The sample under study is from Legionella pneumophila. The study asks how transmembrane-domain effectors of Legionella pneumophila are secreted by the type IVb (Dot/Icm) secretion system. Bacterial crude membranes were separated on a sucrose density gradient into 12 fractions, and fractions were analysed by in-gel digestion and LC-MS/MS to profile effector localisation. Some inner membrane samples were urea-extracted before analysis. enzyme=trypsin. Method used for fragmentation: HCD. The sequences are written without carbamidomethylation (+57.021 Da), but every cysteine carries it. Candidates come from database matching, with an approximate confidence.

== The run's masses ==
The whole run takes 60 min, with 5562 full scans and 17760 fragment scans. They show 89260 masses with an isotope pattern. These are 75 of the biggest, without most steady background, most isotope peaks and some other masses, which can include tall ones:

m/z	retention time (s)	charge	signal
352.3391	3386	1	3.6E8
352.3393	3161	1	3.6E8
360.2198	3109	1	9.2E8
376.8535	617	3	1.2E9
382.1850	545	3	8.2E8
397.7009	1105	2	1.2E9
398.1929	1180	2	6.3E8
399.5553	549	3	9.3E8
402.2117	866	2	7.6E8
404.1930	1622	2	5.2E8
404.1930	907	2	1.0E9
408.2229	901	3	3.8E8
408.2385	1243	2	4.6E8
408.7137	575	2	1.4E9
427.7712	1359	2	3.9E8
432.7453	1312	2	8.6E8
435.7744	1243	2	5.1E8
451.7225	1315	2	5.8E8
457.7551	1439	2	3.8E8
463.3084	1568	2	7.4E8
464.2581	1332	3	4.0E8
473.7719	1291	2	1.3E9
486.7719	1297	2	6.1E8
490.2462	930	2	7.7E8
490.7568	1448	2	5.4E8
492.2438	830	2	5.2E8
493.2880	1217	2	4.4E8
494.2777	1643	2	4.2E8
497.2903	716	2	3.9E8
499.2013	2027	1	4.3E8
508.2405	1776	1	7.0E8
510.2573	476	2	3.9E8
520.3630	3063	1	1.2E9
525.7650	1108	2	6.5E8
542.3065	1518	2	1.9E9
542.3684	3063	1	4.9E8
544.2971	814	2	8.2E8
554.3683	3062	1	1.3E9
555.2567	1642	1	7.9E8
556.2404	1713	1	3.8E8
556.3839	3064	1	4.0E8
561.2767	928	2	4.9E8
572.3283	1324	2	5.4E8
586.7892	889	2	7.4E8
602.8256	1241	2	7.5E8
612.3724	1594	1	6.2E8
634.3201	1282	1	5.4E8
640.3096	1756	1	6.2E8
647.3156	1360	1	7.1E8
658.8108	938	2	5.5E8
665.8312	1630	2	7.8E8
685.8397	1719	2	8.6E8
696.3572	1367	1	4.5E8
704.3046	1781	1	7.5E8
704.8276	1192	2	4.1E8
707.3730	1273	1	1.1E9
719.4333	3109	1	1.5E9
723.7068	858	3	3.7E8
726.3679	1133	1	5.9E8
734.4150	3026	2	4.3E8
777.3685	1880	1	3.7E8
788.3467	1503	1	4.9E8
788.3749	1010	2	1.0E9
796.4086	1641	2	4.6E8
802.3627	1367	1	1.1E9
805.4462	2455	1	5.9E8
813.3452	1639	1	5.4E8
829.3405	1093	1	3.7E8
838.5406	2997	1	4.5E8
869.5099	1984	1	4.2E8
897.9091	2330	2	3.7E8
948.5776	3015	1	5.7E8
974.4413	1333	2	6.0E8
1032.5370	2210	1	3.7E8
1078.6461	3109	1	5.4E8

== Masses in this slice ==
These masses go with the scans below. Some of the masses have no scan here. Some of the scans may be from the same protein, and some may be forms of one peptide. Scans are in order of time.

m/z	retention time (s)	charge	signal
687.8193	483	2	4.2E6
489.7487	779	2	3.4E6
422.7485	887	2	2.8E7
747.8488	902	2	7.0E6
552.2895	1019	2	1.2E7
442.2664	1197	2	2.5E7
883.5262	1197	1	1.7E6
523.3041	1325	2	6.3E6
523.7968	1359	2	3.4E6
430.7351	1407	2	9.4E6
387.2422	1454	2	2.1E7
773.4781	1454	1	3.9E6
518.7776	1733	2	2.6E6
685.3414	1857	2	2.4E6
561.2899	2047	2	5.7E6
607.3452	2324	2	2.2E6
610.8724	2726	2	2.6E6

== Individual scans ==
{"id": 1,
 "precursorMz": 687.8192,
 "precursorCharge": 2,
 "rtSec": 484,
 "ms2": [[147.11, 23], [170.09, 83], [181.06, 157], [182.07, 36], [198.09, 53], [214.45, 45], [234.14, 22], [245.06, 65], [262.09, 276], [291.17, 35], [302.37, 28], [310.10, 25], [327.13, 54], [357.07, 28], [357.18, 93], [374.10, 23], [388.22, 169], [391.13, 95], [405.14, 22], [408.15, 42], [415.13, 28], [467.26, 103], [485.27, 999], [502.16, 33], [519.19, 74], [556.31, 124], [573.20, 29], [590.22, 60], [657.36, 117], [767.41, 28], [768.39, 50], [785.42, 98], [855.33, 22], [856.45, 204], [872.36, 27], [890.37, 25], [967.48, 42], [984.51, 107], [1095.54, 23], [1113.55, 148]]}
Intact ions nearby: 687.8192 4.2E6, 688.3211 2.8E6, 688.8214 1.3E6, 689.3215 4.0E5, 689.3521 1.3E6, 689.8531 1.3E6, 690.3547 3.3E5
Rank 1: NM(ox)EQAQTAPPGSK (very high)
From: Type II protein secretion LspD (JBJ86_02065, A0AAN5SZM8)
Fragment annotation:
y1	147.11
y2	234.14
y3	291.17
y4	388.22
y5	485.27
y6	556.31
y7	657.36
y8	785.42
y9	856.45
y10	984.51
y11	1113.55
b2	262.09
b3	391.13
b4	519.19
b5	590.22
b8	890.37
y5-H2O	467.26
y8-H2O	767.41
y8-NH3	768.39
y10-NH3	967.48
y11-H2O	1095.54
b2-CH4SO	198.09
b2-NH3	245.06
b3-CH4SO	327.13
b3-NH3	374.10
b4-NH3	502.16
b5-NH3	573.20
b8-H2O	872.36
internal M(ox)EQ	405.14

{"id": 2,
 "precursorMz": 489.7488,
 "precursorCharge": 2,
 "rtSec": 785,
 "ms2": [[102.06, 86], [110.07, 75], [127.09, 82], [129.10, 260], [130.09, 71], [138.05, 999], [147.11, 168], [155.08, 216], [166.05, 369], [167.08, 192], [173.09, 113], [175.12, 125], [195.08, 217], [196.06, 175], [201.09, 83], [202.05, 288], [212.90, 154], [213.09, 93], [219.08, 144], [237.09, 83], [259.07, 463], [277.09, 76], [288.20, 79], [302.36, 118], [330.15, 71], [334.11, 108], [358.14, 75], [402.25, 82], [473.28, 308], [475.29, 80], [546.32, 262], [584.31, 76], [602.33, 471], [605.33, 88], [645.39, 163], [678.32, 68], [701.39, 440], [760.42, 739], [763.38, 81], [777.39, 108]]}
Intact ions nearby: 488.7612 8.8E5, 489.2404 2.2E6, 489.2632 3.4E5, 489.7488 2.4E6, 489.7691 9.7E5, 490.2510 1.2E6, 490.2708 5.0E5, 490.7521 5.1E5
Rank 1: AM(ox)DVANTLK (very high)
From: Type II protein secretion LspD (JBJ86_02065, A0AAN5SZM8)
Fragment annotation:
y1	147.11
y4	475.29
y5	546.32
y6	645.39
y7	760.42
b2	219.08
b3	334.11
y1-H2O	129.10
y1-NH3	130.09
b2-CH4SO	155.08

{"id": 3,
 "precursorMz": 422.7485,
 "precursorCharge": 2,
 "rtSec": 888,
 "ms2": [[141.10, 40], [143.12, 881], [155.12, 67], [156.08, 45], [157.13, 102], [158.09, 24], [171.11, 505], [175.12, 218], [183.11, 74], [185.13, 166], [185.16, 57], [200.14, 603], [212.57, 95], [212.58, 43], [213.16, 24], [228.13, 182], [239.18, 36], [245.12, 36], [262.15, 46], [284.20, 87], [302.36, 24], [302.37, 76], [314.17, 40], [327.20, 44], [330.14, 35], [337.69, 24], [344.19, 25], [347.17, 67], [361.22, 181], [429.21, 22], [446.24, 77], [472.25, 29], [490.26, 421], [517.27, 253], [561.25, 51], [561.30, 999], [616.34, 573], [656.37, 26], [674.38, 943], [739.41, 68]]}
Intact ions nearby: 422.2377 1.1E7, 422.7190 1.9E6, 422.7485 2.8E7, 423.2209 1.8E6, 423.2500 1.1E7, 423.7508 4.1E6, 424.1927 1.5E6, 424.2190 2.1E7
Rank 1: AVIAEVSR (very high)
From: Type II protein secretion LspD (JBJ86_02065, A0AAN5SZM8)
Fragment annotation:
y1	175.12
y2	262.15
y3	361.22
y4	490.26
y5	561.30
y6	674.38
y6++	337.69
b2	171.11
b3	284.20
y1-NH3	158.09
y2-NH3	245.12
y3-NH3	344.19
y4-H2O	472.25
y6-H2O	656.37
a2	143.12
internal IA-CO	157.13
internal IA	185.13
internal VI-CO	185.16
internal VI	213.16
internal IAE	314.17

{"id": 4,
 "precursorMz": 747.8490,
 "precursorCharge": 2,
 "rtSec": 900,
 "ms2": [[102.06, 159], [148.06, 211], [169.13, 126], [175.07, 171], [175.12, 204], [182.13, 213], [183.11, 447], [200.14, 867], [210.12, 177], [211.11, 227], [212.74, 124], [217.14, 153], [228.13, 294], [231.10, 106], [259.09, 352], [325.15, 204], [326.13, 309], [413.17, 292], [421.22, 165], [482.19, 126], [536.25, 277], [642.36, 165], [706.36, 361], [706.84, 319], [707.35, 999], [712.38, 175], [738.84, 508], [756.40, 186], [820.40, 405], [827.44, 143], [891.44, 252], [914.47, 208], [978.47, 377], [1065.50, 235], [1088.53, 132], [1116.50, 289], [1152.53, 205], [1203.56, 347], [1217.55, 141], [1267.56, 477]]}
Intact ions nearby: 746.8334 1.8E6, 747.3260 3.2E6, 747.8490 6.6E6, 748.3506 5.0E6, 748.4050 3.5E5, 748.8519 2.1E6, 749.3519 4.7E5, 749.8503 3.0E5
Rank 1: QVDSSSANGIDM(ox)VR (very high)
From: Type II protein secretion LspD (JBJ86_02065, A0AAN5SZM8)
Fragment annotation:
y1	175.12
y3	421.22
y4	536.25
y6	706.36
y7	820.40
y8	891.44
y9	978.47
y10	1065.50
y11	1152.53
y12	1267.56
b2	228.13
y6-CH4SO	642.36
y7-CH4SO	756.40
y8-CH4SO	827.44
y9-CH4SO	914.47
y11-CH4SO	1088.53
y12-CH4SO	1203.56
b2-H2O	210.12
b2-NH3	211.11
b3-H2O	325.15
b3-NH3	326.13
b4-NH3	413.17
a2	200.14
parent-H2O++	738.84
internal SS	175.07

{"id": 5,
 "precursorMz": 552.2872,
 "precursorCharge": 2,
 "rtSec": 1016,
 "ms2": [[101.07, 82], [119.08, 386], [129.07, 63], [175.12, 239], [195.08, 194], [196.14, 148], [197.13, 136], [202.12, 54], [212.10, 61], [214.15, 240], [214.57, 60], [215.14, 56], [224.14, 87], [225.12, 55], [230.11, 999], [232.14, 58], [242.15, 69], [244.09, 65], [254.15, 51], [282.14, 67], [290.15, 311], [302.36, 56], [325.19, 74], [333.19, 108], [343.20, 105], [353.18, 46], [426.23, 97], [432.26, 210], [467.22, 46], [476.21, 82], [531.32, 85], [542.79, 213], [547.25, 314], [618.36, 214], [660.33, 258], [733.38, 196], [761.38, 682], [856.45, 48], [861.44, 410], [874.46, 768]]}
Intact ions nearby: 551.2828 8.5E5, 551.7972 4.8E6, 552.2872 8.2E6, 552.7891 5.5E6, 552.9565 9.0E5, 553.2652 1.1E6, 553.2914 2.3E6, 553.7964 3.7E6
Rank 1: TQITIAADDR (very high)
From: Type II protein secretion LspD (JBJ86_02065, A0AAN5SZM8)
Fragment annotation:
y1	175.12
y2	290.15
y4	476.21
y5	547.25
y6	660.33
y7	761.38
y8	874.46
b2	230.11
b3	343.20
y8-H2O	856.45
b2-H2O	212.10
b3-H2O	325.19
b4-H2O	426.23
a2	202.12
internal IT-H2O	197.13
internal QI-CO	214.15
internal IT	215.14
internal QI	242.15
imm. Q	101.07

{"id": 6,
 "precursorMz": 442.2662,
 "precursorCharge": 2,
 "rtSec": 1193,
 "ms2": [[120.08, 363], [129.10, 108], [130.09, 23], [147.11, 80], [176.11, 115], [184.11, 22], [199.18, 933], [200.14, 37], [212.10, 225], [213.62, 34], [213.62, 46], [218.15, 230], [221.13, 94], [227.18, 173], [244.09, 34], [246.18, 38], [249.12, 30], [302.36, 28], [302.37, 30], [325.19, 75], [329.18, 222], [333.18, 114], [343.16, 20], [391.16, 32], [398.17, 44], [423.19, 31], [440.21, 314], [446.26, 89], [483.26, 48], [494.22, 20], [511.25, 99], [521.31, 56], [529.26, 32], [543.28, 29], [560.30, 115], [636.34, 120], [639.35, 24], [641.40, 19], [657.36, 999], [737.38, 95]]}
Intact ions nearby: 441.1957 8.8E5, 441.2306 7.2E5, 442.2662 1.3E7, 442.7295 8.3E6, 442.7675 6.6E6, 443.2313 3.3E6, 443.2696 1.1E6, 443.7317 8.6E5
Rank 1: IIPNIDAK (very high)
From: Type II protein secretion LspD (JBJ86_02065, A0AAN5SZM8)
Fragment annotation:
y1	147.11
y2	218.15
y3	333.18
y4	446.26
y5	560.30
y6	657.36
y6++	329.18
b2	227.18
y1-H2O	129.10
y1-NH3	130.09
y2-H2O	200.14
y5-NH3	543.28
y6-H2O	639.35
a2	199.18
internal PN-CO	184.11
internal PN	212.10
internal IPN	325.19
internal NID	343.16
internal PNID	440.21
internal PNIDA	511.25

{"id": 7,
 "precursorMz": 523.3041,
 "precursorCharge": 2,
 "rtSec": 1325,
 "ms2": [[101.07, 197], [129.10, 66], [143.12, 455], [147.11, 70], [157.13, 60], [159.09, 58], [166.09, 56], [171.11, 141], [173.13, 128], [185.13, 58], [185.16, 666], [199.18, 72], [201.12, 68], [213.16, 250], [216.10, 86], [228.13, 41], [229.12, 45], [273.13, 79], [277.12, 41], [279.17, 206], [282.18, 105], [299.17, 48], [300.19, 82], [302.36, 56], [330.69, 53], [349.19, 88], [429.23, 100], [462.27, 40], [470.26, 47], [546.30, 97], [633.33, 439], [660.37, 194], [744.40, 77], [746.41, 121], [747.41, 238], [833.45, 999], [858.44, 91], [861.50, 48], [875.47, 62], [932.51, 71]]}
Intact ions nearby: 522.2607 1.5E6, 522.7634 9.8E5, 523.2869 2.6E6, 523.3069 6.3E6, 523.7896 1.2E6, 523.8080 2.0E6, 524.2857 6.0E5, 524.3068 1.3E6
Rank 1: IVSISSINGR (very high)
From: Acetoacetyl-CoA reductase (C3928_03465, A0A2S6F635)
Fragment annotation:
y5	546.30
y6	633.33
y7	746.41
y8	833.45
y9	932.51
b2	213.16
b3	300.19
b3-H2O	282.18
a2	185.16
internal SI-CO	173.13
internal SI	201.12
internal IN	228.13

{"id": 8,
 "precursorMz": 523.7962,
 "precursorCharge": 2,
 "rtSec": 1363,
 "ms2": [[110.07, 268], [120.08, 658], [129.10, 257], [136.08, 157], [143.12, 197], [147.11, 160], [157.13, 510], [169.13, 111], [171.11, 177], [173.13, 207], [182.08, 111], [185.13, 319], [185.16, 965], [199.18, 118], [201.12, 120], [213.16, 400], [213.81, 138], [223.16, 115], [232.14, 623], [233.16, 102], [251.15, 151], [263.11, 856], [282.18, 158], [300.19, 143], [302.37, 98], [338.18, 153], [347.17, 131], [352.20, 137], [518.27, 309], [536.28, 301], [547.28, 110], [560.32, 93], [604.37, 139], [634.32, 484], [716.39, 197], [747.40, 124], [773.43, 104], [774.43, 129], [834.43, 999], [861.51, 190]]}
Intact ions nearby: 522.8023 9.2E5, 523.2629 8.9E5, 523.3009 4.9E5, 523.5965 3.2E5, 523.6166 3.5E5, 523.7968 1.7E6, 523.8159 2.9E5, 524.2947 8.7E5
Compared with scan 7, this peptide measures about 0.98 Da heavier. The peaks in common include that scan's b2 and b3. Moved by the same mass: scan 7's y5 to 547.28, y6 to 634.32, y7 to 747.40, y8 to 834.43.
Rank 1: IVSISSIN(deam)GR (very high)
From: Acetoacetyl-CoA reductase (C3928_03465, A0A2S6F635)
Fragment annotation:
y2	232.14
y3	347.17
y5	547.28
y6	634.32
y7	747.40
y8	834.43
b2	213.16
b3	300.19
b3-H2O	282.18
a2	185.16

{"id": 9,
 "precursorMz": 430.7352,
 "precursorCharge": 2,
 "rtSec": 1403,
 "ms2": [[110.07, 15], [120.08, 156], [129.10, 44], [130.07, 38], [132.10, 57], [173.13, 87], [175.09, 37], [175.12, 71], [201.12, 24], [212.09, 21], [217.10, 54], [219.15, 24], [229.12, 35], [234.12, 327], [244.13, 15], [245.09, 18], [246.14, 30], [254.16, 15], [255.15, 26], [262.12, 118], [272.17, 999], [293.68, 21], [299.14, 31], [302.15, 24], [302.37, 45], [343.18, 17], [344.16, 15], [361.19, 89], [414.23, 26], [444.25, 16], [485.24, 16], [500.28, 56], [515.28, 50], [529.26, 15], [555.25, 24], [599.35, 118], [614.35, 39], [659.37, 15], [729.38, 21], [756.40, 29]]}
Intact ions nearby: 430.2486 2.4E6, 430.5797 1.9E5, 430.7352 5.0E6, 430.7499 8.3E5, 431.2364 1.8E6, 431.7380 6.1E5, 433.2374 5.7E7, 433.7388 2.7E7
Rank 1: NFVIDPR (high)
From: Type II protein secretion LspD (JBJ86_02065, A0AAN5SZM8)
Fragment annotation:
y1	175.12
y2	272.17
y4	500.28
y5	599.35
b2	262.12
b3	361.19
y2-H2O	254.16
y2-NH3	255.15
b2-NH3	245.09
b3-H2O	343.18
b3-NH3	344.16
a2	234.12
internal ID-CO	201.12
internal ID	229.12
imm. F	120.08

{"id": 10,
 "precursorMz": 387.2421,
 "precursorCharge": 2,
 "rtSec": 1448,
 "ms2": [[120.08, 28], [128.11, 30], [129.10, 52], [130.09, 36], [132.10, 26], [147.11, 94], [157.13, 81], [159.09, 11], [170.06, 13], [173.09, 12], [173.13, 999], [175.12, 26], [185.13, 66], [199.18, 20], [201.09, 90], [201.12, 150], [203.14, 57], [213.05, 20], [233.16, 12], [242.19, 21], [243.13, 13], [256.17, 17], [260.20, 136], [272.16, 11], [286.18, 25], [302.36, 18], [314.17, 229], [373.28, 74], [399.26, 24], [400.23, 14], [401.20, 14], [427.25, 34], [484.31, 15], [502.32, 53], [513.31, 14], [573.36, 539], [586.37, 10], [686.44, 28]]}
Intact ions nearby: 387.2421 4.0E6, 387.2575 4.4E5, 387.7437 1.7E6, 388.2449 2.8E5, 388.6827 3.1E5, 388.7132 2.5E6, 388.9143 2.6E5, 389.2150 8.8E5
Rank 1: SLAEIIK (high)
From: Type II protein secretion LspD (JBJ86_02065, A0AAN5SZM8)
Fragment annotation:
y1	147.11
y2	260.20
y3	373.28
y4	502.32
y5	573.36
y6	686.44
b2	201.12
b3	272.16
b4	401.20
y1-H2O	129.10
y1-NH3	130.09
y2-H2O	242.19
y4-H2O	484.31
a2	173.13
internal LA-CO	157.13
internal AE-CO	173.09
internal LA	185.13
internal AE	201.09
internal EI	243.13
internal LAE	314.17
internal LAEI	427.25

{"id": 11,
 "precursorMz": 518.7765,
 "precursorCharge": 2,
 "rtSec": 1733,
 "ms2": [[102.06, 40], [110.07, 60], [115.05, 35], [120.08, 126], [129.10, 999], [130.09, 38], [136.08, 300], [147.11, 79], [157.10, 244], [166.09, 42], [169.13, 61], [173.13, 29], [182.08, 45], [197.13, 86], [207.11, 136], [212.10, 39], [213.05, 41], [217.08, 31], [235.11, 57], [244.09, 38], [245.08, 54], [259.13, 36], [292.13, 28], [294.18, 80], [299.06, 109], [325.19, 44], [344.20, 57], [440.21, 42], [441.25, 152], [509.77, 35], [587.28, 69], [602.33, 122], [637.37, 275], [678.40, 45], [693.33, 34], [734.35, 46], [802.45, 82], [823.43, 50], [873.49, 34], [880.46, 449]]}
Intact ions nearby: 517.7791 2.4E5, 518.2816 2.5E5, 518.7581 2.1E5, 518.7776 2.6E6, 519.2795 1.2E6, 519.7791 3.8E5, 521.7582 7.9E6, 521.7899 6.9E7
Rank 1: GVGGEPVFFK (very high)
From: Glutamate-1-semialdehyde 2,1-aminomutase (hemL, Q5ZVA6)
Fragment annotation:
y1	147.11
y2	294.18
y3	441.25
y5	637.37
y7	823.43
y8	880.46
b2	157.10
y1-NH3	130.09
a2	129.10
parent-H2O++	509.77
internal GG	115.05
internal PV-CO	169.13
internal PV	197.13
internal GGE	244.09
internal PVF	344.20
imm. E	102.06
imm. F	120.08

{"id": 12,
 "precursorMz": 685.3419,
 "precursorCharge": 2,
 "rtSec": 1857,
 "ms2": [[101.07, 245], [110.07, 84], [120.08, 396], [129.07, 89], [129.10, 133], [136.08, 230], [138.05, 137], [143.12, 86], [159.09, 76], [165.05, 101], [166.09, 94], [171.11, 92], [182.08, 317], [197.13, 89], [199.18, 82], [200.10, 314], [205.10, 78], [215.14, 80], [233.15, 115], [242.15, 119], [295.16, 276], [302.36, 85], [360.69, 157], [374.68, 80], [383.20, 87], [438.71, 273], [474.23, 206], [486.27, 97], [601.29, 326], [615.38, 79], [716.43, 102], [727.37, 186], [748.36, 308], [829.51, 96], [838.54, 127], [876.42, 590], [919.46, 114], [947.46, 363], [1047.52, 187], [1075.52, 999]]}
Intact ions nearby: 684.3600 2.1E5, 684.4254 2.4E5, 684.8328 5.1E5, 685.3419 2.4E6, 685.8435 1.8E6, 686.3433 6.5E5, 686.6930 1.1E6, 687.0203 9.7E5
Rank 1: TRIDDFQAQIY (very high)
From: Type II protein secretion LspD (JBJ86_02065, A0AAN5SZM8)
Fragment annotation:
y1	182.08
y2	295.16
b4	486.27
b5	601.29
b6	748.36
b6++	374.68
b7	876.42
b7++	438.71
b8	947.46
b8++	474.23
b9	1075.52
a8	919.46
a9	1047.52
internal QA	200.10
internal QI	242.15
imm. Q	101.07
imm. F	120.08
imm. Y	136.08

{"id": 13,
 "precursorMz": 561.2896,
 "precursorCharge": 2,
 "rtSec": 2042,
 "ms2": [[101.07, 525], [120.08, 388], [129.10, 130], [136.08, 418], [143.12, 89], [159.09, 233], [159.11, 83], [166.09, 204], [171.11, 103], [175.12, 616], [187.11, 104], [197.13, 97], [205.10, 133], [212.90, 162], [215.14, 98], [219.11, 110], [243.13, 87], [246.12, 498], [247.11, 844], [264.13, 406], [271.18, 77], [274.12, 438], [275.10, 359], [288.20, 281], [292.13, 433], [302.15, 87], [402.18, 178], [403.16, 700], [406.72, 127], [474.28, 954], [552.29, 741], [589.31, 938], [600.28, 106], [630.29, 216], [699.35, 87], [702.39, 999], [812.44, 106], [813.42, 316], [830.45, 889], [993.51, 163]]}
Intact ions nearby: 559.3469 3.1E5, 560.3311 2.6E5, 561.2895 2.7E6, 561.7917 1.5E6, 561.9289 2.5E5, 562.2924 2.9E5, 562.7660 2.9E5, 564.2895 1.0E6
Rank 1: QYQLDWIR (low); or QYQLDWLR (very low)
The sequence fits with Ile and with Leu.
From: Type II protein secretion LspD (JBJ86_02065, A0AAN5SZM8)
Fragment annotation (first sequence):
y1	175.12
y2	288.20
y3	474.28
y4	589.31
y5	702.39
y6	830.45
y7	993.51
b2	292.13
y2-NH3	271.18
y6-H2O	812.44
y6-NH3	813.42
y6-H2O++	406.72
b2-H2O	274.12
b2-NH3	275.10
b3-H2O	402.18
b3-NH3	403.16
b5-H2O	630.29
a1	101.07
a2	264.13
parent-H2O++	552.29
imm. Y	136.08
imm. W	159.09

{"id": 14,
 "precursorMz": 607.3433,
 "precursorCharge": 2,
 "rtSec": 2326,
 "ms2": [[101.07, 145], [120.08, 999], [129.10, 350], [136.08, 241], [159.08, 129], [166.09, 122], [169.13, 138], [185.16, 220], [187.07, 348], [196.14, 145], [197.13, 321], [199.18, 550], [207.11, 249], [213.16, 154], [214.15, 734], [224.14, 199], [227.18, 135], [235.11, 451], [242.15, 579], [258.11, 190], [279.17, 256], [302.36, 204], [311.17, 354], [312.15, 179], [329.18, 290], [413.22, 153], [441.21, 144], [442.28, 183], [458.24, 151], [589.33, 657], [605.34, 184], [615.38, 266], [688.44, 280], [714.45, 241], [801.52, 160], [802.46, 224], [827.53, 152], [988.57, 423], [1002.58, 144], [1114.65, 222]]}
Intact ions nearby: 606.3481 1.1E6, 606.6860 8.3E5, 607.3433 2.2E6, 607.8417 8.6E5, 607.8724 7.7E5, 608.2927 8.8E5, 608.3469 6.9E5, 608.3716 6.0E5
Rank 1: DAAELVLNQLK (high)
From: Glutamate-1-semialdehyde 2,1-aminomutase (hemL, Q5ZVA6)
Fragment annotation:
y5	615.38
y6	714.45
y7	827.53
b2	187.07
b3	258.11
y1-H2O	129.10
a2	159.08
imm. Q	101.07

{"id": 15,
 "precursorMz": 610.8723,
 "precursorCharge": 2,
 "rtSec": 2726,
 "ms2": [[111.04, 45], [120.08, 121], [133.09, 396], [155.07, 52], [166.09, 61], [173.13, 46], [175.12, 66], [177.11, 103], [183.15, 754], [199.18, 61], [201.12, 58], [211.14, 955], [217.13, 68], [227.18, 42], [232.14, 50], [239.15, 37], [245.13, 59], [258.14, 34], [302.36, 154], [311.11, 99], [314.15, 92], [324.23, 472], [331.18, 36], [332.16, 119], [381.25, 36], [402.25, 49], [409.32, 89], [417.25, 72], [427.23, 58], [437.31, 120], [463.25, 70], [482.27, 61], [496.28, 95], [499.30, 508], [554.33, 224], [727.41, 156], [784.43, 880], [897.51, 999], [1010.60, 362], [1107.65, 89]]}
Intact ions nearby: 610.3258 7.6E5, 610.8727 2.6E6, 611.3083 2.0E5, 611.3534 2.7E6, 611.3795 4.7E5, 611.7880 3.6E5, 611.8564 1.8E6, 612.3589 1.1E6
Rank 1: LPILGDIPGIGR (very high)
From: Type II protein secretion LspD (JBJ86_02065, A0AAN5SZM8)
Fragment annotation:
y1	175.12
y2	232.14
y4	402.25
y5	499.30
y7	727.41
y8	784.43
y9	897.51
y10	1010.60
y11	1107.65
y11++	554.33
b2	211.14
b3	324.23
b4	437.31
y5-NH3	482.27
a2	183.15
a4	409.32
internal IL-CO	199.18
internal IL	227.18
internal PILG	381.25
internal PILGD	496.28

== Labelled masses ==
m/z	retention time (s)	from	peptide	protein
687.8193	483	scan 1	NM(ox)EQAQTAPPGSK	Type II protein secretion LspD (A0AAN5SZM8)
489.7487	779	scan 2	AM(ox)DVANTLK	Type II protein secretion LspD (A0AAN5SZM8)
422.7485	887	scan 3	AVIAEVSR	Type II protein secretion LspD (A0AAN5SZM8)
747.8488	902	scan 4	QVDSSSANGIDM(ox)VR	Type II protein secretion LspD (A0AAN5SZM8)
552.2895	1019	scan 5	TQITIAADDR	Type II protein secretion LspD (A0AAN5SZM8)
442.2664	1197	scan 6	IIPNIDAK	Type II protein secretion LspD (A0AAN5SZM8)
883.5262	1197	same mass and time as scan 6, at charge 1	IIPNIDAK	Type II protein secretion LspD (A0AAN5SZM8)
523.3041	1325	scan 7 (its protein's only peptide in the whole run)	IVSISSINGR	Acetoacetyl-CoA reductase (A0A2S6F635) (rests on one peptide)
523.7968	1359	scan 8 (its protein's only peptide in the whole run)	IVSISSIN(deam)GR	Acetoacetyl-CoA reductase (A0A2S6F635) (rests on one peptide)
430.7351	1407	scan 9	NFVIDPR	Type II protein secretion LspD (A0AAN5SZM8)
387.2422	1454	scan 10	SLAEIIK	Type II protein secretion LspD (A0AAN5SZM8)
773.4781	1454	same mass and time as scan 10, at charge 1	SLAEIIK	Type II protein secretion LspD (A0AAN5SZM8)
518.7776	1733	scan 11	GVGGEPVFFK	hemL
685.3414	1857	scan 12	TRIDDFQAQIY	Type II protein secretion LspD (A0AAN5SZM8)
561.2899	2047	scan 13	QYQLDWIR (I or L uncertain)	Type II protein secretion LspD (A0AAN5SZM8)
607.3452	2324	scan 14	DAAELVLNQLK	hemL
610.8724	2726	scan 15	LPILGDIPGIGR	Type II protein secretion LspD (A0AAN5SZM8)

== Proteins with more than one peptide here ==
- Scans 1, 2, 3, 4, 5, 6, 9, 10, 12, 13 and 15: 11 peptides of Type II protein secretion LspD (JBJ86_02065, A0AAN5SZM8). These scans cover residues 121-133, 144-151, 156-162, 204-211, 279-299, 305-313, 326-335, 547-557, 693-704 and 746-753 of its 791 residues.
- Scans 11 and 14: 2 peptides of Glutamate-1-semialdehyde 2,1-aminomutase (hemL, Q5ZVA6). These scans cover residues 28-37 and 417-427 of its 429 residues.